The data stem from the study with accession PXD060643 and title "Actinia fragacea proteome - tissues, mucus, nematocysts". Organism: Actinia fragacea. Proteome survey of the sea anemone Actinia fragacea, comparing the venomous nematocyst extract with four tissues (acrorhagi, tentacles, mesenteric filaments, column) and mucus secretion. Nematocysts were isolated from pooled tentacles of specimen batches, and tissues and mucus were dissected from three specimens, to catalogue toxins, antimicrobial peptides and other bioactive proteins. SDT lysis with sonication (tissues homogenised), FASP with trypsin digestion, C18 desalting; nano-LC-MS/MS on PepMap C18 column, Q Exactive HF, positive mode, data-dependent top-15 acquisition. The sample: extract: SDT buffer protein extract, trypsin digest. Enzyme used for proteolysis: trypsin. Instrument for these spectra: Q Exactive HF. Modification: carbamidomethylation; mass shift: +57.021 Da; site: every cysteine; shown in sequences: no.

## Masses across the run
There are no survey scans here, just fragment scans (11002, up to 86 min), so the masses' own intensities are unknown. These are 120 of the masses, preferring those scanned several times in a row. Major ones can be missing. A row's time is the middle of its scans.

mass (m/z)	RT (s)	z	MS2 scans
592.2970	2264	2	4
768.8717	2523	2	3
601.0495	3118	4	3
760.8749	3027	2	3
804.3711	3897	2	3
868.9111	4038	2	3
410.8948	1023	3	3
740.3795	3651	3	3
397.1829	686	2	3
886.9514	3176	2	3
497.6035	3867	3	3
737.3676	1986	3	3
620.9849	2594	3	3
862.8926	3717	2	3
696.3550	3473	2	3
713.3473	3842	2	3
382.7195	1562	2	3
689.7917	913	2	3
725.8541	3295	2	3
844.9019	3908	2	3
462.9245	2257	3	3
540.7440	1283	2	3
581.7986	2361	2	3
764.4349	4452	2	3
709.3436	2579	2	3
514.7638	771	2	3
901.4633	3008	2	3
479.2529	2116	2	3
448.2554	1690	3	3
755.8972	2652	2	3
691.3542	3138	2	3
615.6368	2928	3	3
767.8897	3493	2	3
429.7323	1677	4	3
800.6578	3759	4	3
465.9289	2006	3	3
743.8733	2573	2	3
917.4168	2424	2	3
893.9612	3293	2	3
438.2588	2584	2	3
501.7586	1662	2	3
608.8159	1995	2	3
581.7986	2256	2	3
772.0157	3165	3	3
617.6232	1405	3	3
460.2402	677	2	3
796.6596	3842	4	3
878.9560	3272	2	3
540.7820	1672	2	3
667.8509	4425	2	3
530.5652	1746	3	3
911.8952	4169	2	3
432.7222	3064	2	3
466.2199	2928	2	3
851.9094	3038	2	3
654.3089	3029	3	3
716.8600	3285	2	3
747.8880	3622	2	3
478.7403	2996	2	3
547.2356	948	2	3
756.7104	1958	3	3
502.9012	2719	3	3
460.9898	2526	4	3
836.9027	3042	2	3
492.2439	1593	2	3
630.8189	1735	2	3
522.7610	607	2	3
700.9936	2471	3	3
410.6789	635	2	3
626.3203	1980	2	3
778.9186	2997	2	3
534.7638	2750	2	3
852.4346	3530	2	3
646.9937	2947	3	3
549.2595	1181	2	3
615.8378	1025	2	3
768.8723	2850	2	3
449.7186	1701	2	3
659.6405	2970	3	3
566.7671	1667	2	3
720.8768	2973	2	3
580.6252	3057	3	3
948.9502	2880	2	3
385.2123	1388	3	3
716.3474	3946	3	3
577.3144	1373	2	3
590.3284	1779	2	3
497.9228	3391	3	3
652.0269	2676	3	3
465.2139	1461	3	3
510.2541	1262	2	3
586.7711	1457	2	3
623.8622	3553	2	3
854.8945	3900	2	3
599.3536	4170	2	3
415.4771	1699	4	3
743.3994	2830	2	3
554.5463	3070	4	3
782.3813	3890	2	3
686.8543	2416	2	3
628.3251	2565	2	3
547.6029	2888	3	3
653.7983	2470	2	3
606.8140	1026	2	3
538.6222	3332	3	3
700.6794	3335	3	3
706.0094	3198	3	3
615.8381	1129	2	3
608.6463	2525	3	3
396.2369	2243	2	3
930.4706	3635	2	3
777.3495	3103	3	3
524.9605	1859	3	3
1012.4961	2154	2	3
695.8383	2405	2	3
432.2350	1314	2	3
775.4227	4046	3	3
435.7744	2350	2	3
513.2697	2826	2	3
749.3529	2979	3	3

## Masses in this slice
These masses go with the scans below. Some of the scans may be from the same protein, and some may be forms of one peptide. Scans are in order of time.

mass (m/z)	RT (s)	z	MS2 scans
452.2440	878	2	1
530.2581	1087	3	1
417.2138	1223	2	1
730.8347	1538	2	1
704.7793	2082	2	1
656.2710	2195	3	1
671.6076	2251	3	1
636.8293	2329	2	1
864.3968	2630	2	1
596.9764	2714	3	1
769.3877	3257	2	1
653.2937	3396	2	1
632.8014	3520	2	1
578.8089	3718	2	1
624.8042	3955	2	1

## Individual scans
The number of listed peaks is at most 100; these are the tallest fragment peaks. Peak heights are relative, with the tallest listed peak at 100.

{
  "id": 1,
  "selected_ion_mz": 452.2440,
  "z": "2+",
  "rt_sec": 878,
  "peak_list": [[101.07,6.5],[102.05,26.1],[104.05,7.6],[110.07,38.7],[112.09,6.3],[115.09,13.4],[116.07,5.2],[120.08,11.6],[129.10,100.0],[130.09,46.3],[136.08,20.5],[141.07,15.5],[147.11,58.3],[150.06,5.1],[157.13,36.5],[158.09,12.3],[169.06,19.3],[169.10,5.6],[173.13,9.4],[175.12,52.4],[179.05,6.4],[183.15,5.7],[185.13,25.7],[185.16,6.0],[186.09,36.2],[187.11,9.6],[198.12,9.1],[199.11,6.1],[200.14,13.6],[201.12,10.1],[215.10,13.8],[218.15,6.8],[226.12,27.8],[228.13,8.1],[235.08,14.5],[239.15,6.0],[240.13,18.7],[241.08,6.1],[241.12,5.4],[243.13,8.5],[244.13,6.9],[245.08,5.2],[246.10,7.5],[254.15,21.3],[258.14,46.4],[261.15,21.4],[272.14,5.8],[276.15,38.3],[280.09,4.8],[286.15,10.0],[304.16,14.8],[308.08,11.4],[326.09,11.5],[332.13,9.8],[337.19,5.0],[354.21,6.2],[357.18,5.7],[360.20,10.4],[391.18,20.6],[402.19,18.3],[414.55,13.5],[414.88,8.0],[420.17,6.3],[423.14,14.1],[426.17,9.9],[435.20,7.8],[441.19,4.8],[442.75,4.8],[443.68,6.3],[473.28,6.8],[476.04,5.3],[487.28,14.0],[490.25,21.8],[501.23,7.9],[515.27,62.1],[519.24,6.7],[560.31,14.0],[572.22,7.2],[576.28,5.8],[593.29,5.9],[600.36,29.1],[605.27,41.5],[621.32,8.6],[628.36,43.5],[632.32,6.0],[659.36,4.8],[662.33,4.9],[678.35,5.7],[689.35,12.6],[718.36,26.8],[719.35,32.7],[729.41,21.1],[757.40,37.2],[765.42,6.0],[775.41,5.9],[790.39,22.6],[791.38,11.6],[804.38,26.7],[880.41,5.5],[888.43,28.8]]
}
Explained peaks:
147.11 y1+ +K
261.15 y2+ +N
519.24 y4+ +EE
632.32 y5+ +L
719.35 y6+ +S
790.39 y7+ +A
185.13 b2+ +IA
129.10 y1-H2O+
130.09 y1-NH3+
244.13 y2-NH3+
501.23 y4-H2O+
254.15 b3-H2O+
157.13 a2+
102.05 Imm-E
Peptide call: IASLEENK
P(correct): 95%

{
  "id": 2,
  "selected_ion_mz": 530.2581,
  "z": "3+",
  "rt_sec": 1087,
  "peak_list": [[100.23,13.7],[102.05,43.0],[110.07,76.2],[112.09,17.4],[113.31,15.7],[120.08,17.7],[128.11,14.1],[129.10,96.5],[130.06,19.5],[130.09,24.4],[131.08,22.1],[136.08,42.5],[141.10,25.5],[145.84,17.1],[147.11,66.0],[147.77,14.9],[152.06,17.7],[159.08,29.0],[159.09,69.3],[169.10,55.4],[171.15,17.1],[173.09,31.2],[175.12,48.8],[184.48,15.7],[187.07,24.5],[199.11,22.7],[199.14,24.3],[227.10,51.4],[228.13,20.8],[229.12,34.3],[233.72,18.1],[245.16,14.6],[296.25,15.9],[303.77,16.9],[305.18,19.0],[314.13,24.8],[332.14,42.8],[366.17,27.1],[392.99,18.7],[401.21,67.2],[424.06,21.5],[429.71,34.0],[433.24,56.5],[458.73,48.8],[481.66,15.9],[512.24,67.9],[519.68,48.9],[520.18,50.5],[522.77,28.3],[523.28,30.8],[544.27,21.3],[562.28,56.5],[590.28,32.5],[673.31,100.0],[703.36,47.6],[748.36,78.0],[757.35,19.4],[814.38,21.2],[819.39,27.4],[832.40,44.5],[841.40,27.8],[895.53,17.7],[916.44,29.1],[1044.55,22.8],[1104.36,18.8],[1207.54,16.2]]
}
Explained peaks:
147.11 y1+ +K
305.18 y3+ +GT
433.24 y5+ +GA
562.28 y6+ +E
748.36 y7+ +W
819.39 y8+ +A
916.44 y9+ +P
458.73 y9++
544.27 b6+
673.31 b7+ +E
841.40 b9+ +PA
129.10 y1-H2O+
130.09 y1-NH3+
366.17 y7-NH3++
102.05 Imm-E
159.09 Imm-W
Peptide call: KASAEGEPAWEGAGTK
P(correct): 99%

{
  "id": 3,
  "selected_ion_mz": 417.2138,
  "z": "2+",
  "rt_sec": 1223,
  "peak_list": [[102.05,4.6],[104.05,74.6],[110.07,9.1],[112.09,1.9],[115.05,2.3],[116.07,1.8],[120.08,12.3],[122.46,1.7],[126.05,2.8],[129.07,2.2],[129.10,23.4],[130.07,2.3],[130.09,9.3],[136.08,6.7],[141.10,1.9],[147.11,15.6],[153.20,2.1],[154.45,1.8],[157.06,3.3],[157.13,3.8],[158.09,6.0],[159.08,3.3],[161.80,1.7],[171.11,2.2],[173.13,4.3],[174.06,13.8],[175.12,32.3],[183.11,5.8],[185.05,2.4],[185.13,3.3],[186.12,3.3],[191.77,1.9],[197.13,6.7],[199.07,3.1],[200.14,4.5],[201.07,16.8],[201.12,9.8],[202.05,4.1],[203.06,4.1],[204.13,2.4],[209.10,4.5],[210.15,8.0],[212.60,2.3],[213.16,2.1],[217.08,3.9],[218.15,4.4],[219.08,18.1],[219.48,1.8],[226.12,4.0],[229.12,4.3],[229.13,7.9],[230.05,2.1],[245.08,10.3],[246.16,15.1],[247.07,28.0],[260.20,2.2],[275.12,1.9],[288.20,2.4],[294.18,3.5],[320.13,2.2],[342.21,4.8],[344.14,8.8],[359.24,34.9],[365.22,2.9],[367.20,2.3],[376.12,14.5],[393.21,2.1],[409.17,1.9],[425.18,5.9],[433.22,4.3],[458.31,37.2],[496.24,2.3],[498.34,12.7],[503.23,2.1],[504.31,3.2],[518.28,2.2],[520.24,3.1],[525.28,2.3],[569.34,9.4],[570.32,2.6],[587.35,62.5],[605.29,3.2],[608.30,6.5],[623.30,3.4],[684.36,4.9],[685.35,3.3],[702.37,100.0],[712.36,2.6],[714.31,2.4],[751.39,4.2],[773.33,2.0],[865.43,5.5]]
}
Explained peaks: nothing assigned
Peptide call: no confident match

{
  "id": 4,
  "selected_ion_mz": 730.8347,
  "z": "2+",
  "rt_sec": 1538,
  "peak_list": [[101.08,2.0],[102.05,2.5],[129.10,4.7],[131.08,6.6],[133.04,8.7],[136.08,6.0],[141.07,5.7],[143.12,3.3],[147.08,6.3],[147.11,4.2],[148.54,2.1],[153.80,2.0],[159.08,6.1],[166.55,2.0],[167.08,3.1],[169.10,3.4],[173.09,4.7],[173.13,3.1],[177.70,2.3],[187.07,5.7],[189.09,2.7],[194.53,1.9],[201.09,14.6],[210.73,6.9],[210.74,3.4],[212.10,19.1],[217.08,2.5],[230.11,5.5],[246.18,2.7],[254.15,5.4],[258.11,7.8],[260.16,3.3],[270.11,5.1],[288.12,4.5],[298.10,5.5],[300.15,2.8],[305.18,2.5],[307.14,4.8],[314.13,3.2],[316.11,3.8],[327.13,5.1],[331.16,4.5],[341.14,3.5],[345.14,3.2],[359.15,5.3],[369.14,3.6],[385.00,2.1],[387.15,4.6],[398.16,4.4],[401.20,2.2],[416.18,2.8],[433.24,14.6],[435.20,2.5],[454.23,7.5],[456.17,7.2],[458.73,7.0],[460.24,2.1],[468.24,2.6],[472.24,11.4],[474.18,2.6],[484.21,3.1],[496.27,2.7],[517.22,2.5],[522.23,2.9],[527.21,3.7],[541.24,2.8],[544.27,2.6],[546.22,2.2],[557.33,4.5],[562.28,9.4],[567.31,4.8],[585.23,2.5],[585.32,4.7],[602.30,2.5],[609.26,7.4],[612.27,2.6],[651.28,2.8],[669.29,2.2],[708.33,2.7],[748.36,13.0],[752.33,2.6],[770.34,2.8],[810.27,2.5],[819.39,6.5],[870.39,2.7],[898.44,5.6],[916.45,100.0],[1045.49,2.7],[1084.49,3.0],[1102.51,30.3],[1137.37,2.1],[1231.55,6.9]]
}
Compared with scan 2, this peptide measures about 128.10 Da lighter. The peaks in common include scan 2's y1+, y3+, y5+, y6+, y7+, y8+, y9+ and y9++. Moved by the same mass: that scan's b6+ to 416.18 (b5+ here).
Explained peaks:
147.11 y1+ +K
305.18 y3+ +GT
433.24 y5+ +GA
562.28 y6+ +E
748.36 y7+ +W
819.39 y8+ +A
916.45 y9+ +P
458.73 y9++
1045.49 y10+ +E
1102.51 y11+ +G
1231.55 y12+ +E
159.08 b2+ +AS
230.11 b3+ +A
359.15 b4+ +E
416.18 b5+ +G
129.10 y1-H2O+
544.27 y6-H2O+
401.20 y8-H2O++
898.44 y9-H2O+
1084.49 y11-H2O+
141.07 b2-H2O+
212.10 b3-H2O+
341.14 b4-H2O+
398.16 b5-H2O+
527.21 b6-H2O+
131.08 a2+
331.16 a4+
169.10 PA internal
173.09 AE-CO internal
187.07 EG internal
201.09 AE internal
258.11 AEG internal
270.11 SAE-H2O internal
288.12 SAE internal
298.10 EGE-H2O internal
316.11 EGE internal
345.14 SAEG internal
387.15 AEGE internal
484.21 EPAW internal
541.24 PAWEG internal
612.27 PAWEGA internal
102.05 Imm-E
Peptide call: ASAEGEPAWEGAGTK
P(correct): 99%

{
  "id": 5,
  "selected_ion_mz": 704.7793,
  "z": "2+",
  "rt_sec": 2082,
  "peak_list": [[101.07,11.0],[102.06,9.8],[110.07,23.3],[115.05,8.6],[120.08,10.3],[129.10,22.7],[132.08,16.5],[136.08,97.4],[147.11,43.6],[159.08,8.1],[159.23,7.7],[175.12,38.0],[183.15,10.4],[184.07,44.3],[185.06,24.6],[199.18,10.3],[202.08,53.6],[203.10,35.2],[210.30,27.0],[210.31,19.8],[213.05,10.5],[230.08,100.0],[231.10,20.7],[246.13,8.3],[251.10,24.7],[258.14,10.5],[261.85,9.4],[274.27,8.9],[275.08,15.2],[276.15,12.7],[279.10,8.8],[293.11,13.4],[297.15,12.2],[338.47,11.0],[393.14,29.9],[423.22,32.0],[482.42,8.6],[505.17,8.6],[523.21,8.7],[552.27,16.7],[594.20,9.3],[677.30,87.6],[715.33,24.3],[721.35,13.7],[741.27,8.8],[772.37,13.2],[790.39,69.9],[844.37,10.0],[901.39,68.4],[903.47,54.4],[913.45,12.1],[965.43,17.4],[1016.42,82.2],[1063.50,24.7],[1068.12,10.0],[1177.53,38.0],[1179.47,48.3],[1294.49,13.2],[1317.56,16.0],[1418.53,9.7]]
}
Explained peaks:
147.11 y1+ +K
276.15 y2+ +E
423.22 y3+ +F
552.27 y4+ +E
715.33 y5+ +Y
844.37 y6+ +E
901.39 y7+ +G
1016.42 y8+ +D
1179.47 y9+ +Y
230.08 b2+ +ND
393.14 b3+ +Y
129.10 y1-H2O+
258.14 y2-H2O+
213.05 b2-NH3+
202.08 a2+
251.10 DY-CO internal
279.10 DY internal
293.11 EY internal
102.06 Imm-E
120.08 Imm-F
136.08 Imm-Y
Peptide call: NDYDGEYEFEK
P(correct): 99%

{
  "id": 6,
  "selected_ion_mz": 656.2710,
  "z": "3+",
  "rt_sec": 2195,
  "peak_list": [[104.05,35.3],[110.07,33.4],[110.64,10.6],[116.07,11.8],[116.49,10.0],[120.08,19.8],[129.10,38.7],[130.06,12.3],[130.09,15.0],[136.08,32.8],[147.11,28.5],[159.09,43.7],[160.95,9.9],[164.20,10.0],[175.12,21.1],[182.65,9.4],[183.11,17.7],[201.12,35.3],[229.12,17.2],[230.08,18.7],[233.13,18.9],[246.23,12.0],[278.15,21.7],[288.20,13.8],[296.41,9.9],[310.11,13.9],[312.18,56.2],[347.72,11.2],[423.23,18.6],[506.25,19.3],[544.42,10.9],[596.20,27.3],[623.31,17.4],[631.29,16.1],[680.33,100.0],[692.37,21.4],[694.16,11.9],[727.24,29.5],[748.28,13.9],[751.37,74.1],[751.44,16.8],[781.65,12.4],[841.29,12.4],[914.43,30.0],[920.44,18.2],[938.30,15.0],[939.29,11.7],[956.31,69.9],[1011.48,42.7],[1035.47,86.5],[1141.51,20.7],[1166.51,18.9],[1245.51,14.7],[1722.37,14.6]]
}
Explained peaks:
175.12 y1+ +R
423.23 y3+ +FT
623.31 y5+ +AE
680.33 y6+ +G
751.37 y7+ +A
914.43 y8+ +Y
1011.48 y9+ +P
506.25 y9++
310.11 b3+ +DGH
596.20 b7+
727.24 b8+ +M
841.29 b9+ +N
956.31 b10+ +D
938.30 b10-H2O+
939.29 b10-NH3+
230.08 ND internal
104.05 Imm-M
110.07 Imm-H
120.08 Imm-F
136.08 Imm-Y
Peptide call: DGHGGGDMNDPYAGAEFTR
P(correct): 99%

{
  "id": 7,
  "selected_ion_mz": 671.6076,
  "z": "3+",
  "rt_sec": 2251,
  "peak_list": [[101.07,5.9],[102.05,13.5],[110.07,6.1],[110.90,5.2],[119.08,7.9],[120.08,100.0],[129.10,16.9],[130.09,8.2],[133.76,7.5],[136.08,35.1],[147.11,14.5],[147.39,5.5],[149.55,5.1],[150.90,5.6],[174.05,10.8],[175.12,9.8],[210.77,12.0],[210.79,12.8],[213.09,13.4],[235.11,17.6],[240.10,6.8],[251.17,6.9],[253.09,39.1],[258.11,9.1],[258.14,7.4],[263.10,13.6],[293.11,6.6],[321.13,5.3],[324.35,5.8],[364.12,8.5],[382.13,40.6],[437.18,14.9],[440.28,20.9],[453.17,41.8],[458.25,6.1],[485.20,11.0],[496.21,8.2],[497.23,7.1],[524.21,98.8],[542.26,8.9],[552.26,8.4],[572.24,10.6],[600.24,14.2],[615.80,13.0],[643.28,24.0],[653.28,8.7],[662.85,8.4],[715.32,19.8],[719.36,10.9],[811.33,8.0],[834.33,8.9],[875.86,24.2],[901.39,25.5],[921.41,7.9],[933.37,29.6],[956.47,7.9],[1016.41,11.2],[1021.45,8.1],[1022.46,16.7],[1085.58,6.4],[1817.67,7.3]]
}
Compared with scan 5, this peptide measures about 604.26 Da heavier. The peaks in common include that scan's y1+, y4+, y5+, y7+ and y8+. Moved by the same mass: that scan's b2+ to 834.33 (b7+ here).
Explained peaks:
147.11 y1+ +K
552.26 y4+ +EFE
715.32 y5+ +Y
901.39 y7+ +GE
1016.41 y8+ +D
811.33 y13++
875.86 y14++ +E
933.37 y15++ +D
263.10 b2+ +FD
834.33 b7+
129.10 y1-H2O+
130.09 y1-NH3+
258.14 y2-H2O+
235.11 a2+
102.05 Imm-E
120.08 Imm-F
136.08 Imm-Y
Peptide call: FDEGRNDYDGEYEFEK
P(correct): 99%

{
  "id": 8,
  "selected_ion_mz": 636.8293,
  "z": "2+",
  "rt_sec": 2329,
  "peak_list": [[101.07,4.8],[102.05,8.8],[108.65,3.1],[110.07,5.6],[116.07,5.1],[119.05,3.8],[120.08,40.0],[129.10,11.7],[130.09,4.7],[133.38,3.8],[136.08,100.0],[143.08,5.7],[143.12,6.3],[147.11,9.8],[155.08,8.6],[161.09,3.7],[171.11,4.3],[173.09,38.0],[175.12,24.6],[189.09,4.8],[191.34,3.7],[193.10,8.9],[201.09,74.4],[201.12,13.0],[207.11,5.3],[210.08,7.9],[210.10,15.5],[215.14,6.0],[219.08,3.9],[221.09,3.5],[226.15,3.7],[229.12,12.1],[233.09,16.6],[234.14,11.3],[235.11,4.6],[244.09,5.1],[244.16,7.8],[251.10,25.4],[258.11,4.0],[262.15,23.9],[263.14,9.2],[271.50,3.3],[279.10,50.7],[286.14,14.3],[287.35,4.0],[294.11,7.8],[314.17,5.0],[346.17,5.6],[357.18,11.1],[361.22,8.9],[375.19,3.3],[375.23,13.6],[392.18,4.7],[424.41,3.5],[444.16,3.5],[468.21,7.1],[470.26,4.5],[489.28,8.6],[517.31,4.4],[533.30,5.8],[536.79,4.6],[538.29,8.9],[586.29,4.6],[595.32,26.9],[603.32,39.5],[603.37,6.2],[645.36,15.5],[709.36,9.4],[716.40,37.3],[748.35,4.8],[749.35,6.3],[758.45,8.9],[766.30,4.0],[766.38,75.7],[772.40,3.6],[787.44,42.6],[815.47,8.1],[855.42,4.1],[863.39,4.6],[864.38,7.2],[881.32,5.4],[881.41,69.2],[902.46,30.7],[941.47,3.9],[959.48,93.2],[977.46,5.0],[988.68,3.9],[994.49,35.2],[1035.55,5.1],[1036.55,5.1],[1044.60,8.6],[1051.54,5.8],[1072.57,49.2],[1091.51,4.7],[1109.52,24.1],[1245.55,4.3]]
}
Explained peaks:
175.12 y1+ +R
262.15 y2+ +S
361.22 y3+ +V
489.28 y4+ +Q
603.32 y5+ +N
716.40 y6+ +L
787.44 y7+ +A
902.46 y8+ +D
959.48 y9+ +G
1072.57 y10+ +L
536.79 y10++
201.09 b2+ +AE
314.17 b3+ +L
586.29 y5-NH3+
941.47 y9-H2O+
468.21 b5-H2O+
173.09 a2+
143.12 LG-CO internal
171.11 LG internal
244.09 GDA internal
286.14 LGD internal
357.18 LGDA internal
101.07 Imm-Q
102.05 Imm-E
Peptide call: AELGDALNQVSR
P(correct): 99%

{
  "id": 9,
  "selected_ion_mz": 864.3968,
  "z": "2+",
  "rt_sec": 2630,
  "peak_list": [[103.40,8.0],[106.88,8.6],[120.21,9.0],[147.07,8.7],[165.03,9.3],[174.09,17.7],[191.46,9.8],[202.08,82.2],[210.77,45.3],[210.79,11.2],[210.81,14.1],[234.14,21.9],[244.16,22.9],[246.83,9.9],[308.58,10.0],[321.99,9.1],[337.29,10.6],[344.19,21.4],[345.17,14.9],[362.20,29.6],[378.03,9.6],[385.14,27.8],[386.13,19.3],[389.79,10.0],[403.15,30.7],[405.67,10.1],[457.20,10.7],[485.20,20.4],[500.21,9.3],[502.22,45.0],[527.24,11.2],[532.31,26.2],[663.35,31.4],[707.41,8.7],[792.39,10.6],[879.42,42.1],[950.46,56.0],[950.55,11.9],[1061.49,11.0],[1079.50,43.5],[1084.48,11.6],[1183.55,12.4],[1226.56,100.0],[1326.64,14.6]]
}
Explained peaks:
234.14 y2+ +SK
362.20 y3+ +Q
532.31 y5+ +GI
663.35 y6+ +M
792.39 y7+ +E
879.42 y8+ +S
950.46 y9+ +A
1079.50 y10+ +E
1226.56 y11+ +F
202.08 b2+ +NS
403.15 b4+ +SN
502.22 b5+ +V
344.19 y3-H2O+
345.17 y3-NH3+
1061.49 y10-H2O+
385.14 b4-H2O+
386.13 b4-NH3+
485.20 b5-NH3+
174.09 a2+
Peptide call: NSSNVFEASEMGIQSK
P(correct): 99%

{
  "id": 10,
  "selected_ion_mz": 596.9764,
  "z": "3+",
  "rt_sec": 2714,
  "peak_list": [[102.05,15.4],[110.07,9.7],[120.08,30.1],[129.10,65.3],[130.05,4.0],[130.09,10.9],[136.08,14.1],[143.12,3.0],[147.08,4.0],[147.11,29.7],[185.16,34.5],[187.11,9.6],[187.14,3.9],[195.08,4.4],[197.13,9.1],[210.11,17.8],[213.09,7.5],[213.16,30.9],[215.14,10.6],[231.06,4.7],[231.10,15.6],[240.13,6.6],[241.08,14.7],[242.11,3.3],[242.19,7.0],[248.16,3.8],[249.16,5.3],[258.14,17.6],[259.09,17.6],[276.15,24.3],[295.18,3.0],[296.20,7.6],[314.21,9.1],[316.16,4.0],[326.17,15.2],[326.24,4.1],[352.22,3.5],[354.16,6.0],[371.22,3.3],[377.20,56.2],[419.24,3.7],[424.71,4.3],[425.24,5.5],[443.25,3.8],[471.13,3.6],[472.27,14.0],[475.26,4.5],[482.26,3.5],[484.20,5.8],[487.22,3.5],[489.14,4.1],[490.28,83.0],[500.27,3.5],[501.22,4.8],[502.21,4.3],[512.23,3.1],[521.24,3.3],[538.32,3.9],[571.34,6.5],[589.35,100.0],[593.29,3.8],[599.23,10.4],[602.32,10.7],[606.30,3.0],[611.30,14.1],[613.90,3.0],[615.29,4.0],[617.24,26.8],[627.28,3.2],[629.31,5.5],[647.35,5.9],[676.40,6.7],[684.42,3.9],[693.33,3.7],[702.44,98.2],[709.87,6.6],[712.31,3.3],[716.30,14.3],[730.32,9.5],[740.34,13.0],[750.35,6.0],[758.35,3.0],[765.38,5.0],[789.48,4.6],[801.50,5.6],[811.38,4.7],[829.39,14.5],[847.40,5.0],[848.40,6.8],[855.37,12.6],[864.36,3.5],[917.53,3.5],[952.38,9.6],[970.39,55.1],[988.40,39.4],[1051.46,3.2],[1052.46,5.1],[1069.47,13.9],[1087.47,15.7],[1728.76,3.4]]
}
Explained peaks:
147.11 y1+ +K
276.15 y2+ +E
377.20 y3+ +T
490.28 y4+ +L
589.35 y5+ +V
295.18 y5++
702.44 y6+ +L
801.50 y7+ +V
259.09 b2+ +EE
500.27 b4+ +IK
629.31 b5+ +E
758.35 b6+ +E
988.40 b8+ +DD
1087.47 b9+ +V
129.10 y1-H2O+
130.09 y1-NH3+
258.14 y2-H2O+
472.27 y4-H2O+
571.34 y5-H2O+
684.42 y6-H2O+
241.08 b2-H2O+
354.16 b3-H2O+
482.26 b4-H2O+
611.30 b5-H2O+
740.34 b6-H2O+
855.37 b7-H2O+
970.39 b8-H2O+
1069.47 b9-H2O+
102.05 a1+
231.10 a2+
185.16 VL-CO internal
187.14 LT-CO internal
197.13 LT-H2O internal
213.16 VL internal
215.14 LT internal
231.06 DD internal
242.19 IK internal
296.20 VLT-H2O internal
314.21 VLT internal
326.24 LVL internal
371.22 EIK internal
443.25 VLTE internal
489.14 EEDD internal
502.21 KEED internal
Peptide call: EEIKEEDDVLVLTEK
P(correct): 99%

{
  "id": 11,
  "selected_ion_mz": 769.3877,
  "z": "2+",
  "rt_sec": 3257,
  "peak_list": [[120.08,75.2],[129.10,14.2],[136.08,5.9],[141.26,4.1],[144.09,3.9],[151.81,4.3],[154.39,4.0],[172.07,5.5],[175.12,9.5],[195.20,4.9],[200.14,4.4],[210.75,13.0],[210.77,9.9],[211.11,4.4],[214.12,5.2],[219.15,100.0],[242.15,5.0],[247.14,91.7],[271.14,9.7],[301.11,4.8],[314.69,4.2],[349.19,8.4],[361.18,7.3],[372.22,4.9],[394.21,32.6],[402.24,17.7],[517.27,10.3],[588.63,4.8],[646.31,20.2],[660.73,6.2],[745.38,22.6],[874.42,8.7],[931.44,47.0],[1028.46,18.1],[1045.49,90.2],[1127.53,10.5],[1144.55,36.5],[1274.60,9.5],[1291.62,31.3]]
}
Explained peaks:
175.12 y1+ +R
402.24 y3+ +NL
517.27 y4+ +D
646.31 y5+ +E
745.38 y6+ +V
874.42 y7+ +E
931.44 y8+ +G
1045.49 y9+ +N
1144.55 y10+ +V
1291.62 y11+ +F
247.14 b2+ +FV
394.21 b3+ +F
1028.46 y9-NH3+
1127.53 y10-NH3+
1274.60 y11-NH3+
219.15 a2+
172.07 NG internal
214.12 VN internal
271.14 VNG internal
301.11 NGE internal
361.18 FVN internal
120.08 Imm-F
Peptide call: FVFVNGEVEDNLR
P(correct): 99%

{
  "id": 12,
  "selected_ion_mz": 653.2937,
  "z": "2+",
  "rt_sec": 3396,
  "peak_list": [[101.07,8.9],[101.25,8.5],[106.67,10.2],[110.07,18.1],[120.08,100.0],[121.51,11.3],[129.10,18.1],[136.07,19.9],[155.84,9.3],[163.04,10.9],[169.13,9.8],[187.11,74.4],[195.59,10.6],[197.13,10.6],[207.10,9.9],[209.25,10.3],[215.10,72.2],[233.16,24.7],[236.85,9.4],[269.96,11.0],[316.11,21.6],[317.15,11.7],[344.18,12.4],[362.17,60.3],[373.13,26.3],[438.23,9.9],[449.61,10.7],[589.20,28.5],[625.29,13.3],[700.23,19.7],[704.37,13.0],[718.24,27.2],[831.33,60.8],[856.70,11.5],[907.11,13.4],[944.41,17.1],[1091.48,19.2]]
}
Explained peaks:
316.11 y2+ +HC
373.13 y3+ +G
589.20 y5+ +TD
718.24 y6+ +E
831.33 y7+ +L
944.41 y8+ +I
1091.48 y9+ +F
215.10 b2+ +DV
362.17 b3+ +F
700.23 y6-H2O+
187.11 a2+
344.18 LET internal
110.07 Imm-H
120.08 Imm-F
Peptide call: DVFILETDGHC
P(correct): 99%

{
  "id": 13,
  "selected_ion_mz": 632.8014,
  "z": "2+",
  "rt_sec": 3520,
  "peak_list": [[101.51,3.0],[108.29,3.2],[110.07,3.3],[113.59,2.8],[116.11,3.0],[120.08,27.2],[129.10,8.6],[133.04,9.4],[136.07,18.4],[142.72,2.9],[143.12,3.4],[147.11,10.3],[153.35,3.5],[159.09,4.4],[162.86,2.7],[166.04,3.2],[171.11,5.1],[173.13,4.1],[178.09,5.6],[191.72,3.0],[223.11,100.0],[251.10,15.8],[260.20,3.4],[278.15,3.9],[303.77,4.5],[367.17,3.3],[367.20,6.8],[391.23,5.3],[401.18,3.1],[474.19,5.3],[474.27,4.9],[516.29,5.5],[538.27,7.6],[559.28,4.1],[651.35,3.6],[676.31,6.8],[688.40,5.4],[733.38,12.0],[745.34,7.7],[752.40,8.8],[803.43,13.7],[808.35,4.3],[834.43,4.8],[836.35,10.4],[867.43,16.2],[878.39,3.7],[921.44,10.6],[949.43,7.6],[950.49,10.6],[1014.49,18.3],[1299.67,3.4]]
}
Explained peaks:
147.11 y1+ +K
278.15 y2+ +M
391.23 y3+ +I
538.27 y4+ +M(+15.99)
651.35 y5+ +I
752.40 y6+ +T
867.43 y7+ +D
1014.49 y8+ +F
251.10 b2+ +SY
129.10 y1-H2O+
474.27 y4-CH4SO+
688.40 y6-CH4SO+
803.43 y7-CH4SO+
950.49 y8-CH4SO+
223.11 a2+
120.08 Imm-F
136.07 Imm-Y
Peptide call: SYFDTIM(+15.99)IMK
P(correct): 99%

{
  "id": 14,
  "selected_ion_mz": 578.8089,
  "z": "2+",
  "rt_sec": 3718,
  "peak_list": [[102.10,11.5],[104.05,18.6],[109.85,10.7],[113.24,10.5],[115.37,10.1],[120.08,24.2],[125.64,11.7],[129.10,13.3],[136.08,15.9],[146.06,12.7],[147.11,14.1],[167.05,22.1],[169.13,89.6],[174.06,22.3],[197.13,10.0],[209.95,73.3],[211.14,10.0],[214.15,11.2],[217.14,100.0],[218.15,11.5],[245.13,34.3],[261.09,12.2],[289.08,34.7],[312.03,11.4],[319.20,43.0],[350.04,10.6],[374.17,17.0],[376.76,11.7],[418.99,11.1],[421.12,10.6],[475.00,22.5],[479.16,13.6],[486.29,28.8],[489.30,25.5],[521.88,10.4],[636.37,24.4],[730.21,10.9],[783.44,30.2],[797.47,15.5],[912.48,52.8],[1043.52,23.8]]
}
Explained peaks:
147.11 y1+ +K
218.15 y2+ +A
319.20 y3+ +T
489.30 y5+ +GI
636.37 y6+ +F
783.44 y7+ +F
912.48 y8+ +E
1043.52 y9+ +M
245.13 b2+ +IM
374.17 b3+ +E
129.10 y1-H2O+
217.14 a2+
261.09 ME internal
104.05 Imm-M
120.08 Imm-F
Peptide call: IMEFFGITAK
P(correct): 99%

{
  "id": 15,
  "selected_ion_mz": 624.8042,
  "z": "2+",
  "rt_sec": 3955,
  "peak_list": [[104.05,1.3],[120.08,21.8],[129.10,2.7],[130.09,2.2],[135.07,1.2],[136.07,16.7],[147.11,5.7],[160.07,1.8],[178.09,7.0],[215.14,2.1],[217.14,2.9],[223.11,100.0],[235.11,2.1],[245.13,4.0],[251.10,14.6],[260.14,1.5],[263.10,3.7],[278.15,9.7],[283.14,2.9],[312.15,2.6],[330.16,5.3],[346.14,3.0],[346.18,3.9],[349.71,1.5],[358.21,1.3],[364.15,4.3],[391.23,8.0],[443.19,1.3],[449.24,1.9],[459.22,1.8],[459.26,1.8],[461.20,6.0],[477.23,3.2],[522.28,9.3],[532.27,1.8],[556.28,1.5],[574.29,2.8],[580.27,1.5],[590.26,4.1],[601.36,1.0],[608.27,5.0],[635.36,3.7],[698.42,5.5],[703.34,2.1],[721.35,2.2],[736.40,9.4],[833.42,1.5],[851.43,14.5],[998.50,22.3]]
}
Compared with scan 13, the neutral mass is about 15.99 Da lighter. Shared peaks include scan 13's b2+, y1+, y2+ and y3+. Moved by the same mass: scan 13's y4+ to 522.28, y5+ to 635.36, y6+ to 736.40, y7+ to 851.43, y8+ to 998.50.
Explained peaks:
147.11 y1+ +K
278.15 y2+ +M
391.23 y3+ +I
522.28 y4+ +M
635.36 y5+ +I
736.40 y6+ +T
851.43 y7+ +D
998.50 y8+ +F
251.10 b2+ +SY
129.10 y1-H2O+
130.09 y1-NH3+
260.14 y2-H2O+
833.42 y7-H2O+
223.11 a2+
215.14 TI internal
217.14 IM-CO internal
235.11 FD-CO internal
245.13 IM internal
263.10 FD internal
312.15 DTI-H2O internal
330.16 DTI internal
346.14 FDT-H2O internal
346.18 TIM internal
358.21 IMI internal
364.15 FDT internal
459.26 TIMI internal
461.20 DTIM internal
477.23 FDTI internal
104.05 Imm-M
120.08 Imm-F
136.07 Imm-Y
Peptide call: SYFDTIMIMK
P(correct): 99%

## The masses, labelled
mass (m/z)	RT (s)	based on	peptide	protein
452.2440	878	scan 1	IASLEENK	Rootletin-like isoform X2 (A0A6P8HLA1)
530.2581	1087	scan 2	KASAEGEPAWEGAGTK	Gelsolin-like protein 1 isoform X1 (A0A6P8IE70)
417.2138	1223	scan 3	not assigned	-
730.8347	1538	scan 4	ASAEGEPAWEGAGTK	Gelsolin-like protein 1 isoform X1 (A0A6P8IE70)
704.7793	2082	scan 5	NDYDGEYEFEK	Protein disulfide-isomerase (A0A6P8I2E5)
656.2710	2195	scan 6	DGHGGGDMNDPYAGAEFTR	Eukaryotic translation initiation factor 4B-like isoform X1 (A0A6P8I5I8)
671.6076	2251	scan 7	FDEGRNDYDGEYEFEK	Protein disulfide-isomerase (A0A6P8I2E5)
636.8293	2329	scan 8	AELGDALNQVSR	Rootletin-like isoform X2 (A0A6P8HLA1)
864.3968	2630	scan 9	NSSNVFEASEMGIQSK	Microtubule-associated protein Jupiter (A0A6P8HVG6)
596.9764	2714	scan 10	EEIKEEDDVLVLTEK	Protein disulfide-isomerase (A0A6P8I2E5)
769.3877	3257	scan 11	FVFVNGEVEDNLR	Protein disulfide-isomerase (A0A6P8I2E5)
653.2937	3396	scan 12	DVFILETDGHC	Gelsolin-like protein 1 isoform X1 (A0A6P8IE70)
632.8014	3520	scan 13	SYFDTIM(+15.99)IMK	Gelsolin-like protein 1 isoform X1 (A0A6P8IE70)
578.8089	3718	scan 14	IMEFFGITAK	Protein disulfide-isomerase (A0A6P8I2E5)
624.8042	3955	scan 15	SYFDTIMIMK	Gelsolin-like protein 1 isoform X1 (A0A6P8IE70)

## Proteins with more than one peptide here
- Scans 1 and 8: 2 peptides of Rootletin-like isoform X2 (LOC116290534, A0A6P8HLA1, Actinia tenebrosa). These scans cover residues 859-870 and 1276-1283 of its 2150 residues.
- Scans 2, 4, 12, 13 and 15: 4 peptides of Gelsolin-like protein 1 isoform X1 (LOC116300252, A0A6P8IE70, Actinia tenebrosa). These scans cover residues 30-45, 141-150 and 309-319 of its 369 residues.
- Scans 5, 7, 10, 11 and 14: 5 peptides of Protein disulfide-isomerase (LOC116295368, A0A6P8I2E5, Actinia tenebrosa). These scans cover residues 18-32, 205-220 and 284-306 of its 517 residues.